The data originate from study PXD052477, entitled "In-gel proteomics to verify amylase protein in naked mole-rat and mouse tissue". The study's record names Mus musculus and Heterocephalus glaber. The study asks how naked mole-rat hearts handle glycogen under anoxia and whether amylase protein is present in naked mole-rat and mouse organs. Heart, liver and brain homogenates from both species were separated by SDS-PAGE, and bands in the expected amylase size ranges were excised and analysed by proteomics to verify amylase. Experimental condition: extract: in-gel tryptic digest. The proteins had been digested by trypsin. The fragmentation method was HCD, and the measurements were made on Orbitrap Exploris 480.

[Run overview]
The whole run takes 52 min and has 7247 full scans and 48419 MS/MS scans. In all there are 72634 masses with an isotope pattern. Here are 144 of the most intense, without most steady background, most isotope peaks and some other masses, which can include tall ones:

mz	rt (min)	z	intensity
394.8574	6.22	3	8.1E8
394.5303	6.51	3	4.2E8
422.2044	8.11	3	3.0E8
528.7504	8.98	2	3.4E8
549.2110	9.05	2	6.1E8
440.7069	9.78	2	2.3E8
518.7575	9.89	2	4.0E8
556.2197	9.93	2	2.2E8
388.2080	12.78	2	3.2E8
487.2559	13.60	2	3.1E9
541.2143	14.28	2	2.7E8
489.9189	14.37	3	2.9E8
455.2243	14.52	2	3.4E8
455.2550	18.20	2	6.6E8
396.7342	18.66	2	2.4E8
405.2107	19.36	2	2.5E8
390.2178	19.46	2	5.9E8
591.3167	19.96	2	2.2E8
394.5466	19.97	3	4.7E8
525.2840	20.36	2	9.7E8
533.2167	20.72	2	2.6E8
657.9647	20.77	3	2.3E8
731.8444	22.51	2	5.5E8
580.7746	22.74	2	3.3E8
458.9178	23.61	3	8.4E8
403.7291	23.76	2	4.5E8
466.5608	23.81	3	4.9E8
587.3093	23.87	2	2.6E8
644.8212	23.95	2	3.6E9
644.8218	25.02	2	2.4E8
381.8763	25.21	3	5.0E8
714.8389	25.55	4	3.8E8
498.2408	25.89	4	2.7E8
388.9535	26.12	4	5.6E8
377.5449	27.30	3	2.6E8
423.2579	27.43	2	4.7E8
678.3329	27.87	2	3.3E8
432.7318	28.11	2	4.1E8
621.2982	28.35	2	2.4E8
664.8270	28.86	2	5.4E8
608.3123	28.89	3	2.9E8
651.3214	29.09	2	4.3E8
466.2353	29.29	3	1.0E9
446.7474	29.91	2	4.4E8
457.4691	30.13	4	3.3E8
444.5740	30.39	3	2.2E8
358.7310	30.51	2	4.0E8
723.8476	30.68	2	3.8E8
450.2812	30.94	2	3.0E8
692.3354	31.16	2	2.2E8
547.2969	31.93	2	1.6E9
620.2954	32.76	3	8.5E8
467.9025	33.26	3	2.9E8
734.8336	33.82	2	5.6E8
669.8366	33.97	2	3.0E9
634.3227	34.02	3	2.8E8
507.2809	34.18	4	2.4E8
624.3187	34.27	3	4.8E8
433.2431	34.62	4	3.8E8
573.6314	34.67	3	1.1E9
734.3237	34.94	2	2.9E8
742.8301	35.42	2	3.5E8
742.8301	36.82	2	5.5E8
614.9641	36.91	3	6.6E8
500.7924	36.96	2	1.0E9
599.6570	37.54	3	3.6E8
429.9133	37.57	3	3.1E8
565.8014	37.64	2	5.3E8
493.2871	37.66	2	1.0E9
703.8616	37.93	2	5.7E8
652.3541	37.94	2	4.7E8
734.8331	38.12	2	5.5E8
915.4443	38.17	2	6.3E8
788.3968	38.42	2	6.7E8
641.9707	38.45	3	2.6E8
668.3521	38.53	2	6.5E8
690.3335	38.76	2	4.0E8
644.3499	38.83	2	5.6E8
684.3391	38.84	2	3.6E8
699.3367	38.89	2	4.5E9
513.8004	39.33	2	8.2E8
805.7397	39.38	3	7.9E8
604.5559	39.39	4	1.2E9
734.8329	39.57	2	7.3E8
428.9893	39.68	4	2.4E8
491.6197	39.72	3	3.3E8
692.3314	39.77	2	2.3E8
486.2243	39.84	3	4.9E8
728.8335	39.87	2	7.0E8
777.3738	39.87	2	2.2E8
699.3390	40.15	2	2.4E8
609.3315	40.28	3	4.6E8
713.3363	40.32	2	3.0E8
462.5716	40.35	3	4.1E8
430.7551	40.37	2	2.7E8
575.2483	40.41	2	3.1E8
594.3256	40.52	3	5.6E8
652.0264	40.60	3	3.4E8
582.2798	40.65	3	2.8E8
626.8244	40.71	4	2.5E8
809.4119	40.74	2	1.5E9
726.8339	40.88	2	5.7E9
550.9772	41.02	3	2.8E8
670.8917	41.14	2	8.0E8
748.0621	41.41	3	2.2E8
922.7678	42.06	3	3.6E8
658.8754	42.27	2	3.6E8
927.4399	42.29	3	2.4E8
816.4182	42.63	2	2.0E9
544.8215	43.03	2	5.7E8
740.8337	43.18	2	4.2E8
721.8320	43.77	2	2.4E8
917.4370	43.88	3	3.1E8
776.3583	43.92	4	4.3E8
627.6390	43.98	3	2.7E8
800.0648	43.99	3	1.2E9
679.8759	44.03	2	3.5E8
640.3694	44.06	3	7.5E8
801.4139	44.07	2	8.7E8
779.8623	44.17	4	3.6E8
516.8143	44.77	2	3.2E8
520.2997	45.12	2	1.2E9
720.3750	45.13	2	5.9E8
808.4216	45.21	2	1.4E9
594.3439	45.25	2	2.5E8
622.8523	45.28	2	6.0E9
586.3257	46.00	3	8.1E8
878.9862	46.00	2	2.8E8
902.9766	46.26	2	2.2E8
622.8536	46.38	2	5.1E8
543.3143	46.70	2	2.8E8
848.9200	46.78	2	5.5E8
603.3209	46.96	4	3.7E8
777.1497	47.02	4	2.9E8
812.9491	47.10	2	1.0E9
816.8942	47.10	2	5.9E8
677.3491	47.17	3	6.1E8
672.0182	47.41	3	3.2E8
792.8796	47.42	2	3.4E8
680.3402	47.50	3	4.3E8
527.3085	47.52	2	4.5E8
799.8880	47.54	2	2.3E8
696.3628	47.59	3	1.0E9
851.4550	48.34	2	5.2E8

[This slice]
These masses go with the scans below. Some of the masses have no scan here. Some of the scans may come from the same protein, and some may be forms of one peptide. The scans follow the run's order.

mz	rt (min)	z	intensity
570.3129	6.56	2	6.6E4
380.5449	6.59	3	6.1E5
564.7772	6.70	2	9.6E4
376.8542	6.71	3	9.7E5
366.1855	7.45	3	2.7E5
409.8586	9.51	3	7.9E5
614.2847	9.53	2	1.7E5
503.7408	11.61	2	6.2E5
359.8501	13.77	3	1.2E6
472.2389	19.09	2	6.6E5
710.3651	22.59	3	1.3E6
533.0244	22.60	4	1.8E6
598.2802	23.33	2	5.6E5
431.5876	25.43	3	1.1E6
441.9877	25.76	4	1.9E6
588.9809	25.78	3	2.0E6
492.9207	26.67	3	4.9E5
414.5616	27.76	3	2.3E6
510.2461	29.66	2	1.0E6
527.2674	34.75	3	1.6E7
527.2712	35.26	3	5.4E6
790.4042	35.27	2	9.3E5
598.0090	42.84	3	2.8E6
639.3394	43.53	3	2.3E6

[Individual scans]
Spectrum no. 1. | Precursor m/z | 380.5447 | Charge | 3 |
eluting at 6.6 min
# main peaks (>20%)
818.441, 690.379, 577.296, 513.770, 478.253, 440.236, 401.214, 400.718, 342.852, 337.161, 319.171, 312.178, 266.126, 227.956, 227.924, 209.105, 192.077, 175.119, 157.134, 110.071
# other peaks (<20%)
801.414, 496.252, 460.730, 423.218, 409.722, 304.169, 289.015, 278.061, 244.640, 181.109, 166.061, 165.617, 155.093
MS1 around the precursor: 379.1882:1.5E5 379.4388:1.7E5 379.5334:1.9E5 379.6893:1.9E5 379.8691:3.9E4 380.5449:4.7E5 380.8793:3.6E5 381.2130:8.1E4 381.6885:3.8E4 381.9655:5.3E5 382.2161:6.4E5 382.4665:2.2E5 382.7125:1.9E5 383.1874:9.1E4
Peak annotations: 175.119 [y1 +R] | 312.178 [y2 +H] | 440.236 [y3 +Q] | 577.296 [y4 +H] | 690.379 [y5 +L] | 818.441 [y6 +Q] | 409.722 [y6 2+] | 478.253 [y7 2+ +H] | 319.171 [y7 3+] | 513.770 [y8 2+ +A] | 342.852 [y8 3+] | 801.414 [y6-NH3] | 401.214 [y6-NH3 2+] | 157.134 [a2] | 181.109 [internal-AH-CO] | 209.105 [internal-AH] | 266.126 [internal-HQ] | 337.161 [internal-AHQ] | 110.071 [immonium H]
Peptide: IAHQLHQHR
Match probability: 99%
Could also be: none

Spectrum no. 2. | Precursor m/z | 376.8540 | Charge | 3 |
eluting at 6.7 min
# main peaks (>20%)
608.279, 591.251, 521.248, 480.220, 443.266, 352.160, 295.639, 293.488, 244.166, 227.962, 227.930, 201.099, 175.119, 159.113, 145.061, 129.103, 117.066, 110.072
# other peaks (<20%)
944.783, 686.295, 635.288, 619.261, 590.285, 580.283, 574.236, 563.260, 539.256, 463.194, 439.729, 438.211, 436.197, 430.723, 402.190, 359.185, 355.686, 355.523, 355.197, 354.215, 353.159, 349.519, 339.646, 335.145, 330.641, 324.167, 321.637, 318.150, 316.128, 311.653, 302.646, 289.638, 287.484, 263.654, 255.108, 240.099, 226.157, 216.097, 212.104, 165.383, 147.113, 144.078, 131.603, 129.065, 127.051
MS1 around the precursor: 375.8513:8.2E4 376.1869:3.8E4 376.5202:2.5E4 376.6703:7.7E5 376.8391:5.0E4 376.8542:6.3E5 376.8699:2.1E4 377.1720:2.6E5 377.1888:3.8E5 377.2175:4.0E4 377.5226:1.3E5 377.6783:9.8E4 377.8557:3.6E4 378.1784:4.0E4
Peak annotations: 147.113 [y1 +K] | 244.166 [y2 +P] | 443.266 [y4 +AQ] | 324.167 [b3 +SVH] | 438.211 [b5 +GG] | 539.256 [b6 +T] | 686.295 [b7 +M[+15.9949]] | 129.103 [y1-H2O] | 226.157 [y2-H2O] | 354.215 [y3-H2O] | 355.197 [y3-NH3] | 521.248 [b6-H2O] | 159.113 [a2] | 355.523 [precursor-CH4SO 3+] | 216.097 [internal-GGT] | 353.159 [internal-HGGT] | 110.072 [immonium H]
Peptide: SVHGGTM[+15.9949]AQPK
Match probability: 99%
Could also be: none

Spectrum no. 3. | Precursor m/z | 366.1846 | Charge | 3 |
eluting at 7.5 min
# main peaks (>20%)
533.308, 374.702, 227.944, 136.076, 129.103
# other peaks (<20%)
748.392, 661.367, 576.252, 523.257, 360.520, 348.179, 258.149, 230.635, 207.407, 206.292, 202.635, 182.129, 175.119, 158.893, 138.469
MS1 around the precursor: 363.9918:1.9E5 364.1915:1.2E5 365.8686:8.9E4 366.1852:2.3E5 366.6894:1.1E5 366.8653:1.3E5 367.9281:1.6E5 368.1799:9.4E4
Peak annotations: 175.119 [y1 +R] | 202.635 [y3 2+ +TK] | 533.308 [y4 +E] | 661.367 [y5 +Q] | 748.392 [y6 +S] | 374.702 [y6 2+] | 258.149 [y4-H2O 2+] | 136.076 [immonium Y]
Peptide: QGYSQETKR
Match probability: 99%
Could also be: none

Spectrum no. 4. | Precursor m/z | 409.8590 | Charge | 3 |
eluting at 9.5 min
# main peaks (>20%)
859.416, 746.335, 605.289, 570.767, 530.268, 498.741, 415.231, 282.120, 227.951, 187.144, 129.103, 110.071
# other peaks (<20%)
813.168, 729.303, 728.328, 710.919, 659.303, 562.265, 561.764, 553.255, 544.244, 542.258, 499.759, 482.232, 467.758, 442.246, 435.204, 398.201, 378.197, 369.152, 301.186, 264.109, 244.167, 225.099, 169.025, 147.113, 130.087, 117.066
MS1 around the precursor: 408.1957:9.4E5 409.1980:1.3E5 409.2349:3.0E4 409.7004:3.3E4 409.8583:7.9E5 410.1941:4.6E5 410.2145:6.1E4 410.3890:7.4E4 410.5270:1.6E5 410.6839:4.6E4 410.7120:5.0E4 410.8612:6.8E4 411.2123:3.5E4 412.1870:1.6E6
Peak annotations: 147.113 [y1 +K] | 244.167 [y2 +P] | 301.186 [y3 +G] | 415.231 [y4 +N] | 659.303 [y6 +ED] | 746.335 [y7 +S] | 859.416 [y8 +L] | 498.741 [y9 2+ +H] | 542.258 [y10 2+ +S] | 570.767 [y11 2+ +G] | 369.152 [b4] | 482.232 [b5 +L] | 129.103 [y1-H2O] | 130.087 [y1-NH3] | 398.201 [y4-NH3] | 728.328 [y7-H2O] | 729.303 [y7-NH3] | 561.764 [y11-H2O 2+] | 117.066 [a2] | 225.099 [internal-SH] | 264.109 [internal-GSH-H2O] | 282.120 [internal-GSH] | 110.071 [immonium H] | 562.265 [y11-H2O 2+ isotope]
Peptide: SGSHLSEDNGPK
Match probability: 99%
Could also be: none

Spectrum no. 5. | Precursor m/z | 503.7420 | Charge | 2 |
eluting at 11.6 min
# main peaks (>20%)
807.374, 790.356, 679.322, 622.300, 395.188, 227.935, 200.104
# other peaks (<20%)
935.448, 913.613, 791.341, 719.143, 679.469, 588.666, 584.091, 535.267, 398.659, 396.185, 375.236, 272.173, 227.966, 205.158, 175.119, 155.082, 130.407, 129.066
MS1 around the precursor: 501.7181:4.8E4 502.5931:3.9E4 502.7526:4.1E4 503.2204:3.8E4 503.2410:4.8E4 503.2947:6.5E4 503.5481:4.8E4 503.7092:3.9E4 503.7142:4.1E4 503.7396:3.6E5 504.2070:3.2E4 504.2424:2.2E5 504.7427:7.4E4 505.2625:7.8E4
Peak annotations: 175.119 [y1 +R] | 375.236 [y3 +SL] | 535.267 [y4 +C[+57.0215]] | 622.300 [y5 +S] | 679.322 [y6 +G] | 807.374 [y7 +Q] | 935.448 [y9 +GA] | 129.066 [b2 +AG] | 200.104 [b3 +A] | 790.356 [y7-NH3] | 395.188 [y7-H2O 2+]
Peptide: AGAQGSC[+57.0215]SLR
Match probability: 99%
Could also be: none

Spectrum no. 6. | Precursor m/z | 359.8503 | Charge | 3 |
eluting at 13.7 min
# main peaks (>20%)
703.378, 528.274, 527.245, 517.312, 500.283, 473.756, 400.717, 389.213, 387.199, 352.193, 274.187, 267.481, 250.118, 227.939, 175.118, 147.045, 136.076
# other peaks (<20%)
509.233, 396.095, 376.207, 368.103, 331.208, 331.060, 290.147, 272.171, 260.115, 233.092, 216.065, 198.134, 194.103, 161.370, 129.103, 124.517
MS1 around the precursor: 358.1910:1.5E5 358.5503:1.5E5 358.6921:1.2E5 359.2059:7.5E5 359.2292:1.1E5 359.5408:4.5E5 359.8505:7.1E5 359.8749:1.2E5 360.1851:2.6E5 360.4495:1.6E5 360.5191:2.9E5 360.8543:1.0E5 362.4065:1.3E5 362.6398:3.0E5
Peak annotations: 175.118 [y1 +R] | 274.187 [y2 +V] | 389.213 [y3 +D] | 517.312 [y4 +K] | 703.378 [y6 +GE] | 352.193 [y6 2+] | 400.717 [y7 2+ +P] | 267.481 [y7 3+] | 500.283 [y4-NH3] | 250.118 [a2] | 527.245 [internal-PGEKD] | 136.076 [immonium Y]
Peptide: NYPGEKDVR
Match probability: 99%
Could also be: none

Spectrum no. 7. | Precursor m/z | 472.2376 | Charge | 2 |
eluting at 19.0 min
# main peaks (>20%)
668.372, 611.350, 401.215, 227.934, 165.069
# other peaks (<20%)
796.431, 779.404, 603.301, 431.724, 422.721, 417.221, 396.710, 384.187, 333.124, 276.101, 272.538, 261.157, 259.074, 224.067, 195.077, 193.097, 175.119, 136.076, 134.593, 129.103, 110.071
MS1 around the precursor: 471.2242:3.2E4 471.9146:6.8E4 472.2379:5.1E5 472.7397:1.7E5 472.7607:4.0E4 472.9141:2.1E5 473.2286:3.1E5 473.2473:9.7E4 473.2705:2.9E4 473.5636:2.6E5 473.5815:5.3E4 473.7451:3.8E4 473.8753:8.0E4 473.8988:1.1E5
Peak annotations: 175.119 [y1 +R] | 401.215 [y3 +PE] | 611.350 [y5 +PI] | 668.372 [y6 +G] | 796.431 [y7 +Q] | 276.101 [b2 +M[+15.9949]Q] | 333.124 [b3 +G] | 384.187 [y3-NH3] | 779.404 [y7-NH3] | 259.074 [b2-NH3]
Peptide: M[+15.9949]QGPIPER
Match probability: 99%
Could also be: none

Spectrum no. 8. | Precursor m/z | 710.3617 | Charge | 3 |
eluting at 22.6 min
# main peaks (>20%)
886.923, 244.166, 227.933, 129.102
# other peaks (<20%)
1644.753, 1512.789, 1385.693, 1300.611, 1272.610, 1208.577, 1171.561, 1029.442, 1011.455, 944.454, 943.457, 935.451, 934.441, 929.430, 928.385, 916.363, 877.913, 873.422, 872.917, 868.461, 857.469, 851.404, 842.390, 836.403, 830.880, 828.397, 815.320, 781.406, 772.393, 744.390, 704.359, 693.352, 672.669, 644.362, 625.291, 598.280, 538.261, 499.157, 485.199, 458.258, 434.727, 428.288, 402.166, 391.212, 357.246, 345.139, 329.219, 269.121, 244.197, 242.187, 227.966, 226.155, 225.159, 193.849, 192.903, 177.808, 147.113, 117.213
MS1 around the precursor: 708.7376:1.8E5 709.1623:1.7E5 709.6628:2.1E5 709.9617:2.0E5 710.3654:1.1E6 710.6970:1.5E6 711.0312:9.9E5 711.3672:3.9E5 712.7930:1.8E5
Peak annotations: 147.113 [y1 +K] | 244.166 [y2 +P] | 357.246 [y3 +I] | 428.288 [y4 +A] | 644.362 [y6 +SE] | 391.212 [y7 2+ +H] | 868.461 [y8 +S] | 434.727 [y8 2+] | 1171.561 [y11 +SSE] | 1272.610 [y12 +T] | 1385.693 [y13 +L] | 693.352 [y13 2+] | 772.393 [y15 2+ +GT] | 836.403 [y16 2+ +Q] | 944.454 [y18 2+ +SE] | 672.669 [y19 3+ +K] | 242.187 [b2 +LK] | 329.219 [b3 +S] | 458.258 [b4 +E] | 744.390 [b7 +QGT] | 857.469 [b8 +L] | 851.404 [b16 2+] | 886.923 [b17 2+ +A] | 943.457 [b18 2+ +I] | 129.102 [y1-H2O] | 226.155 [y2-H2O] | 935.451 [y18-H2O 2+] | 225.159 [b2-NH3] | 842.390 [b16-H2O 2+] | 877.913 [b17-H2O 2+] | 934.441 [b18-H2O 2+] | 704.359 [precursor-H2O 3+] | 345.139 [internal-SEQ] | 402.166 [internal-SEQG]
Peptide: LKSEQGTLTSSESHSEAIPK
Match probability: 99%
Could also be: none

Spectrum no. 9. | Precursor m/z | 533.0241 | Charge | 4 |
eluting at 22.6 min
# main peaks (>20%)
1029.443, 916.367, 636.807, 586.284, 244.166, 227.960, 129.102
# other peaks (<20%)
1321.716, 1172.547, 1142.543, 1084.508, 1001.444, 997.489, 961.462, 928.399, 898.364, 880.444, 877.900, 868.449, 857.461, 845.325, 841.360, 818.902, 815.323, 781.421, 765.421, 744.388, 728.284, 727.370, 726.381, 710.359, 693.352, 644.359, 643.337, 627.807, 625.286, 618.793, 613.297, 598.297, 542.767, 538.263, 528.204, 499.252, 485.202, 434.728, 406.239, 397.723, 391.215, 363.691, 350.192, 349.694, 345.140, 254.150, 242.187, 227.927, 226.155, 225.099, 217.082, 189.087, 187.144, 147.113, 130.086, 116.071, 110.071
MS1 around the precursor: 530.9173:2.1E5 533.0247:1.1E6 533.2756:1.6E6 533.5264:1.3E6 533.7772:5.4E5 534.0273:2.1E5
Same neutral mass as scan 8, in a different charge state and at about the same time. Recurring here: scan 8's b8, y1, y2, y6, y7 2+, y8, y8 2+ and y13 2+.
Peak annotations: 147.113 [y1 +K] | 244.166 [y2 +P] | 644.359 [y6] | 781.421 [y7 +H] | 391.215 [y7 2+] | 868.449 [y8 +S] | 434.728 [y8 2+] | 997.489 [y9 +E] | 499.252 [y9 2+] | 1084.508 [y10 +S] | 542.767 [y10 2+] | 586.284 [y11 2+ +S] | 636.807 [y12 2+ +T] | 693.352 [y13 2+ +L] | 242.187 [b2 +LK] | 643.337 [b6] | 744.388 [b7 +T] | 857.461 [b8 +L] | 129.102 [y1-H2O] | 130.086 [y1-NH3] | 226.155 [y2-H2O] | 627.807 [y12-H2O 2+] | 726.381 [b7-H2O] | 727.370 [b7-NH3] | 363.691 [b7-H2O 2+] | 877.900 [b17-H2O 2+] | 710.359 [precursor 3+] | 189.087 [internal-TS] | 217.082 [internal-SE] | 225.099 [internal-SH] | 345.140 [internal-SEQ] | 110.071 [immonium H]
Peptide: LKSEQGTLTSSESHSEAIPK
Match probability: 99%
Could also be: none

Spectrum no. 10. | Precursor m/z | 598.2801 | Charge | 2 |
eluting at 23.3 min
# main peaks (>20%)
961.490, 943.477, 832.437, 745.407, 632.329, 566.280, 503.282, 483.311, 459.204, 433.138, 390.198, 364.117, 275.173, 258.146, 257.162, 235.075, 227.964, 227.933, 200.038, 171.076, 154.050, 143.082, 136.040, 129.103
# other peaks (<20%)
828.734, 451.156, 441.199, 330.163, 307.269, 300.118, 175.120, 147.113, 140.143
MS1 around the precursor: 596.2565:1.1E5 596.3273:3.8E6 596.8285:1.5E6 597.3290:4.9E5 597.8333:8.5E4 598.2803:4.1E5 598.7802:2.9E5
Peak annotations: 147.113 [y1 +K] | 275.173 [y2 +Q] | 390.198 [y3 +D] | 503.282 [y4 +I] | 632.329 [y5 +E] | 745.407 [y6 +I] | 832.437 [y7 +S] | 961.490 [y8 +E] | 235.075 [b2 +SM[+15.9949]] | 364.117 [b3 +E] | 451.156 [b4 +S] | 129.103 [y1-H2O] | 257.162 [y2-H2O] | 258.146 [y2-NH3] | 943.477 [y8-H2O] | 171.076 [b2-CH4SO] | 300.118 [b3-CH4SO] | 433.138 [b4-H2O] | 566.280 [precursor-CH4SO 2+]
Peptide: SM[+15.9949]ESIEIDQK
Match probability: 99%
Could also be: none

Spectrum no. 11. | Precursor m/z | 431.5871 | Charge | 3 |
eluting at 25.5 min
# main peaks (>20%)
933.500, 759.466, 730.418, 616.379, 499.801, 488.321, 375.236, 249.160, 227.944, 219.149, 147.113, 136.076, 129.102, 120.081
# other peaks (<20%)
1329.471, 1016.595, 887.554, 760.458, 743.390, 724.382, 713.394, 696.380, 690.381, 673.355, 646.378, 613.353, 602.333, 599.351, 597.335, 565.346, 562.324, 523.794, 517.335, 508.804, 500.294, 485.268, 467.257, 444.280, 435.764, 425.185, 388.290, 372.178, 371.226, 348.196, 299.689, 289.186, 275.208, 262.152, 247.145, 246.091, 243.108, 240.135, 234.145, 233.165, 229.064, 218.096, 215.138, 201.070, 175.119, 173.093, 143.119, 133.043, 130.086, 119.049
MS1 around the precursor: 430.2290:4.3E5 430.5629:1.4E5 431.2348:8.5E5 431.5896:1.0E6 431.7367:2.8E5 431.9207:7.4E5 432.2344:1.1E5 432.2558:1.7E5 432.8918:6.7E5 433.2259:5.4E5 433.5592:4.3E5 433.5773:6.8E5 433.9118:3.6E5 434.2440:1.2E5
Peak annotations: 147.113 [y1 +K] | 275.208 [y2 +K] | 388.290 [y3 +I] | 517.335 [y4 +E] | 646.378 [y5 +E] | 759.466 [y6 +L] | 887.554 [y7 +K] | 444.280 [y7 2+] | 1016.595 [y8 +E] | 508.804 [y8 2+] | 565.346 [y9 2+ +I] | 129.102 [y1-H2O] | 130.086 [y1-NH3] | 371.226 [y6-H2O 2+] | 435.764 [y7-NH3 2+] | 499.801 [y8-H2O 2+] | 500.294 [y8-NH3 2+] | 249.160 [a2] | 372.178 [internal-LEE] | 136.076 [immonium Y]
Peptide: YIEKLEEIKK
Match probability: 99%
Could also be: none
Apparently also in the isolation window: MNQLLSR/2 at m/z 431.23, with 175.119 [y1] | 246.091 [b2] | 262.152 [y2] | 375.236 [y3] | 488.321 [y4] | 616.379 [y5] | 730.418 [y6]

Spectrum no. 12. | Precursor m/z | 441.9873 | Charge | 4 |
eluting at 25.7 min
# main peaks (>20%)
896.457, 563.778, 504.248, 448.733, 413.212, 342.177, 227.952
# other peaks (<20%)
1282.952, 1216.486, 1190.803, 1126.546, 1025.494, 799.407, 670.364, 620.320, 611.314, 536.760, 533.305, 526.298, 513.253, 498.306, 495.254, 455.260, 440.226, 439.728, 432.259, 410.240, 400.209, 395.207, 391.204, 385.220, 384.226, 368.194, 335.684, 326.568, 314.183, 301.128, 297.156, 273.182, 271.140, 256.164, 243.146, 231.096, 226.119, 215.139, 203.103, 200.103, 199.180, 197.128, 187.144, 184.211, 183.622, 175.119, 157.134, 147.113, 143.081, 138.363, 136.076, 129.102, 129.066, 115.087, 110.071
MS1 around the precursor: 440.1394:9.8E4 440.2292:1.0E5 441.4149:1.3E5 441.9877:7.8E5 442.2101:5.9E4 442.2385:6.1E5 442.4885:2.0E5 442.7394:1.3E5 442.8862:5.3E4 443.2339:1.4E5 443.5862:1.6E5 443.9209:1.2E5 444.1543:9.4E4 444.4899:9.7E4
Peak annotations: 175.119 [y1 +R] | 432.259 [y3 +KE] | 533.305 [y4 +T] | 670.364 [y5 +H] | 335.684 [y5 2+] | 799.407 [y6 +E] | 400.209 [y6 2+] | 896.457 [y7 +P] | 448.733 [y7 2+] | 1025.494 [y8 +E] | 513.253 [y8 2+] | 1126.546 [y9 +T] | 563.778 [y9 2+] | 620.320 [y10 2+ +I] | 143.081 [b2 +AA] | 200.103 [b3 +G] | 271.140 [b4 +A] | 342.177 [b5 +A] | 413.212 [b6 +A] | 526.298 [b7 +I] | 391.204 [y6-H2O 2+] | 439.728 [y7-H2O 2+] | 504.248 [y8-H2O 2+] | 611.314 [y10-H2O 2+] | 395.207 [b6-H2O] | 115.087 [a2] | 243.146 [a4] | 314.183 [a5] | 385.220 [a6] | 498.306 [a7] | 129.066 [internal-AG] | 187.144 [internal-IT-CO] | 197.128 [internal-IT-H2O] | 203.103 [internal-TE-CO] | 215.139 [internal-IT] | 231.096 [internal-TE] | 256.164 [internal-AAI] | 110.071 [immonium H]
Peptide: AAGAAAIITEPEHTKER
Match probability: 99%
Could also be: none

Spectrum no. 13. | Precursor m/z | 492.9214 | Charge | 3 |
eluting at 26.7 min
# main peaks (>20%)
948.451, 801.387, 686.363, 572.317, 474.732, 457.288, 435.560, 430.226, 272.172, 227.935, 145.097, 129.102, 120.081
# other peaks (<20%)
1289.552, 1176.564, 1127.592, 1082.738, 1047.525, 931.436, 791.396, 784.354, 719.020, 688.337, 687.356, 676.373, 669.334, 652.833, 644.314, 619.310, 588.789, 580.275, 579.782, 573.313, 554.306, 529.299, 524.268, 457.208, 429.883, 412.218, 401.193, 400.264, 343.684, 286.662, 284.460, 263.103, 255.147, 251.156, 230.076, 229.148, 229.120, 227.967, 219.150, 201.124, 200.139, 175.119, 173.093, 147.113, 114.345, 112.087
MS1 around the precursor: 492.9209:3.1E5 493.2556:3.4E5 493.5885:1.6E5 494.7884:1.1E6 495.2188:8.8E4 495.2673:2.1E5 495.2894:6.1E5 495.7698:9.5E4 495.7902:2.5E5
Peak annotations: 175.119 [y1 +R] | 272.172 [y2 +P] | 1047.525 [y10] | 524.268 [y10 2+] | 1176.564 [y11 +E] | 588.789 [y11 2+] | 652.833 [y12 2+ +K] | 435.560 [y12 3+] | 173.093 [b2 +TA] | 430.226 [b4 +KE] | 255.147 [y2-NH3] | 579.782 [y11-H2O 2+] | 580.275 [y11-NH3 2+] | 644.314 [y12-NH3 2+] | 412.218 [b4-H2O] | 145.097 [a2] | 112.087 [immonium R-NH3]
Peptide: TAKEALAM[+15.9949]ANSTPR
Match probability: 45%
Could also be: none

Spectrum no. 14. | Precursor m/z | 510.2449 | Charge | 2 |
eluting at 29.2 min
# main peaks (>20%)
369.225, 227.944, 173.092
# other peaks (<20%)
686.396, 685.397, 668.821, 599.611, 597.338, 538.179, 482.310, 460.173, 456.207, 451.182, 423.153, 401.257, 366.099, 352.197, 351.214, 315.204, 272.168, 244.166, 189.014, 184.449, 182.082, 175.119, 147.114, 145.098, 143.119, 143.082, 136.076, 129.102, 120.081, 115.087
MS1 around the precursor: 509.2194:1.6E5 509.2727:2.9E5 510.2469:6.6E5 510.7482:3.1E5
Peak annotations: none made
Peptide: none found

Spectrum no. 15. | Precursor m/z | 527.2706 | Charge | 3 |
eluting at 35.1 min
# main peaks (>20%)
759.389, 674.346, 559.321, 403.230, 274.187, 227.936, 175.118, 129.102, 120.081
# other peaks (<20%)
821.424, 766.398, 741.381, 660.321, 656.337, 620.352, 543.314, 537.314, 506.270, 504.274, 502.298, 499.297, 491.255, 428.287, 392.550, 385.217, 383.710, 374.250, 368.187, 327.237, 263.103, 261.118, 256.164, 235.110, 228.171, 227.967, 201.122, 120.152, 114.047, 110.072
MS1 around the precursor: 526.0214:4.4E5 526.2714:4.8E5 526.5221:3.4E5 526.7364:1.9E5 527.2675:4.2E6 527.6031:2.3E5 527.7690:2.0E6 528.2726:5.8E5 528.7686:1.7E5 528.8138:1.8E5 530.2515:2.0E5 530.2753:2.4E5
Peak annotations: 175.118 [y1 +R] | 274.187 [y2 +V] | 403.230 [y3 +E] | 502.298 [y4 +V] | 559.321 [y5 +G] | 674.346 [y6 +D] | 228.171 [b2 +VK] | 327.237 [b3 +V] | 428.287 [b4 +T] | 543.314 [b5 +D] | 759.389 [b7 +TD] | 385.217 [y3-H2O] | 656.337 [y6-H2O] | 741.381 [b7-H2O] | 201.122 [internal-VT] | 263.103 [internal-DF] | 120.081 [immonium F]
Peptide: VKVTDTDFDGVEVR
Match probability: 98%
Could also be: none

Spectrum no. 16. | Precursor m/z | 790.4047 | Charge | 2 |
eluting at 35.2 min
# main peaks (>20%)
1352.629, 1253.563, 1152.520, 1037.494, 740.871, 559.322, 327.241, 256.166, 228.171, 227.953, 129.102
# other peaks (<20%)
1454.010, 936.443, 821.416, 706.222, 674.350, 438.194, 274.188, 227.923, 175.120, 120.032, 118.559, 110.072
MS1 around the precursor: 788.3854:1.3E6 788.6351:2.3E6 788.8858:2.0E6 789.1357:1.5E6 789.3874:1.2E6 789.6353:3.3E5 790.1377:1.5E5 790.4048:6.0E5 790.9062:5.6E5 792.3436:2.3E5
Same neutral mass as scan 15, at another charge and at about the same time. Recurring here: that scan's b2, b3, y1, y2, y5 and y6.
Peak annotations: 175.120 [y1 +R] | 274.188 [y2 +V] | 559.322 [y5 +GVE] | 674.350 [y6 +D] | 821.416 [y7 +F] | 936.443 [y8 +D] | 1037.494 [y9 +T] | 1152.520 [y10 +D] | 1253.563 [y11 +T] | 1352.629 [y12 +V] | 740.871 [y13 2+ +K] | 228.171 [b2 +VK] | 327.241 [b3 +V]
Peptide: VKVTDTDFDGVEVR
Match probability: 99%
Could also be: none

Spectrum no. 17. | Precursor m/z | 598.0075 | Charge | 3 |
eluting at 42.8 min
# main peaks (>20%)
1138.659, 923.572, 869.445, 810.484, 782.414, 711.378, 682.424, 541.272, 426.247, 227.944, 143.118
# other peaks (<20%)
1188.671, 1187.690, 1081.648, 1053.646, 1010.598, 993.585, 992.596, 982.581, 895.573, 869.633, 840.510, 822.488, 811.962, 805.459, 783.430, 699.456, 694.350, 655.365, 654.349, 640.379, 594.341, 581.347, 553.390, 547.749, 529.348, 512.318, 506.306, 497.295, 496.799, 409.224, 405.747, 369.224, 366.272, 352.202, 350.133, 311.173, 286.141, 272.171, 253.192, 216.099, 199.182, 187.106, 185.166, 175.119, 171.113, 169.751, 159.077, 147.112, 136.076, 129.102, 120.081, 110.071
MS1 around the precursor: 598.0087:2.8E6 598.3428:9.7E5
Peak annotations: 175.119 [y1 +R] | 272.171 [y2 +P] | 369.224 [y3 +P] | 426.247 [y4 +G] | 541.272 [y5 +D] | 654.349 [y6 +L] | 711.378 [y7 +G] | 782.414 [y8 +A] | 869.445 [y9 +S] | 171.113 [b2 +AV] | 553.390 [b5 +IRL] | 682.424 [b6 +E] | 810.484 [b7 +Q] | 405.747 [b7 2+] | 923.572 [b8 +L] | 1010.598 [b9 +S] | 1081.648 [b10 +A] | 1138.659 [b11 +G] | 352.202 [y3-NH3] | 409.224 [y4-NH3] | 694.350 [y7-NH3] | 992.596 [b9-H2O] | 993.585 [b9-NH3] | 496.799 [b9-H2O 2+] | 497.295 [b9-NH3 2+] | 143.118 [a2] | 895.573 [a8] | 1053.646 [a10] | 159.077 [internal-SA] | 216.099 [internal-SAG] | 286.141 [internal-GLD] | 512.318 [internal-IRLE]
Peptide: AVIRLEQLSAGLDGPPR
Match probability: 99%
Could also be: none

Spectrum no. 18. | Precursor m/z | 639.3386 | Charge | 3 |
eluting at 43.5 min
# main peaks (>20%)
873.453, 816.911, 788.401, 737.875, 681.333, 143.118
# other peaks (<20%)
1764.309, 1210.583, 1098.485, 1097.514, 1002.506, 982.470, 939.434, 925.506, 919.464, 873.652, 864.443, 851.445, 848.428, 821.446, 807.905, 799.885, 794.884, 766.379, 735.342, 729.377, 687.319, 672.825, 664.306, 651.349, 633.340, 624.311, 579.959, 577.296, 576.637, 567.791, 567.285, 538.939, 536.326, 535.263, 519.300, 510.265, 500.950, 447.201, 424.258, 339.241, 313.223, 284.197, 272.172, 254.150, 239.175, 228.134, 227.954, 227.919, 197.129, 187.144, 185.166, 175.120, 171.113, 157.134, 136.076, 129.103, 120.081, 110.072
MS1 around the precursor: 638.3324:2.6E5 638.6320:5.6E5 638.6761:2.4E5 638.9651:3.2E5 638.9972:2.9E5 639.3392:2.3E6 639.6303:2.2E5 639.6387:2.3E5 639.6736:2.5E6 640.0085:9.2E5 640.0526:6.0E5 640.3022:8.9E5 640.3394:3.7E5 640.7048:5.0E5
Peak annotations: 175.120 [y1 +R] | 536.326 [y4 +FTL] | 651.349 [y5 +D] | 766.379 [y6 +D] | 510.265 [y8 2+ +PR] | 567.285 [y9 2+ +N] | 624.311 [y10 2+ +N] | 681.333 [y11 2+ +N] | 737.875 [y12 2+ +L] | 788.401 [y13 2+ +T] | 816.911 [y14 2+ +G] | 873.453 [y15 2+ +L] | 171.113 [b2 +GL] | 284.197 [b3 +L] | 633.340 [b12 2+] | 519.300 [y4-NH3] | 1002.506 [y8-NH3] | 672.825 [y11-NH3 2+] | 807.905 [y14-H2O 2+] | 864.443 [y15-H2O 2+] | 424.258 [b5-H2O] | 143.118 [a2] | 228.134 [internal-LN] | 120.081 [immonium F] | 567.791 [y9 2+ isotope]
Peptide: GLLGTLNNNPRDDFTLR
Match probability: 99%
Could also be: none

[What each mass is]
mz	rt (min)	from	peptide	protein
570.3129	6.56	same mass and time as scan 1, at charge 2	IAHQLHQHR	Susd2
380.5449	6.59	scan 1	IAHQLHQHR	Susd2
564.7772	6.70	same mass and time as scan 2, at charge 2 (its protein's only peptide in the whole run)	SVHGGTM[+15.9949]AQPK	SEPT7 (rests on one peptide)
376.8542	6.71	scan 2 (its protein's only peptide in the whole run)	SVHGGTM[+15.9949]AQPK	SEPT7 (rests on one peptide)
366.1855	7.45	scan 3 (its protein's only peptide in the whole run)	QGYSQETKR	Ptar1 (rests on one peptide)
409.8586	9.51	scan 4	SGSHLSEDNGPK	Dlgap4
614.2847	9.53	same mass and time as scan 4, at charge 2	SGSHLSEDNGPK	Dlgap4
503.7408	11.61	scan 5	AGAQGSC[+57.0215]SLR	Susd2
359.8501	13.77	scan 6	NYPGEKDVR	Susd2
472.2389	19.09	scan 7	M[+15.9949]QGPIPER	Map2k7
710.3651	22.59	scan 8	LKSEQGTLTSSESHSEAIPK	Dlgap4 (or a close relative)
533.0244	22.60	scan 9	LKSEQGTLTSSESHSEAIPK	Dlgap4 (or a close relative)
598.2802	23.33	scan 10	SM[+15.9949]ESIEIDQK	Map2k7
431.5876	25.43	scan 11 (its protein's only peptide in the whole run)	YIEKLEEIKK	Cep41 (rests on one peptide)
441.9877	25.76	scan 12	AAGAAAIITEPEHTKER	Rcc2
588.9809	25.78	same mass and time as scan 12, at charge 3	AAGAAAIITEPEHTKER	Rcc2
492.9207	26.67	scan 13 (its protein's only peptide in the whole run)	TAKEALAM[+15.9949]ANSTPR (only a guess)	Aldh16a1, if the peptide is right (rests on one peptide)
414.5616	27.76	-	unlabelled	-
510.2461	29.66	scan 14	unlabelled	-
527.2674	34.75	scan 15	VKVTDTDFDGVEVR	Nceh1
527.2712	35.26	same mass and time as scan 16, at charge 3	VKVTDTDFDGVEVR	Nceh1
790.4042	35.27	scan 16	VKVTDTDFDGVEVR	Nceh1
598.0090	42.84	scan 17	AVIRLEQLSAGLDGPPR	Cap2
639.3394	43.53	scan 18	GLLGTLNNNPRDDFTLR	Susd2

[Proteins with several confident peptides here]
- Scans 1, 5, 6 and 18: 4 peptides of Sushi domain-containing protein 2 (Susd2, Q9DBX3, Mus musculus). These scans cover residues 23-32, 253-261, 591-607 and 704-712 of its 820 residues.
- Scans 4, 8 and 9: 2 peptides of Isoform 2 of Disks large-associated protein 4 (Dlgap4, B1AZP2-2, Mus musculus). These scans cover residues 642-661 and 676-687 of its 989 residues. 1 of the peptides could also come from a close relative.
- Scans 7 and 10: 2 peptides of Dual specificity mitogen-activated protein kinase kinase 7 (Map2k7, Q8CE90, Mus musculus). These scans cover residues 102-111 and 226-233 of its 535 residues.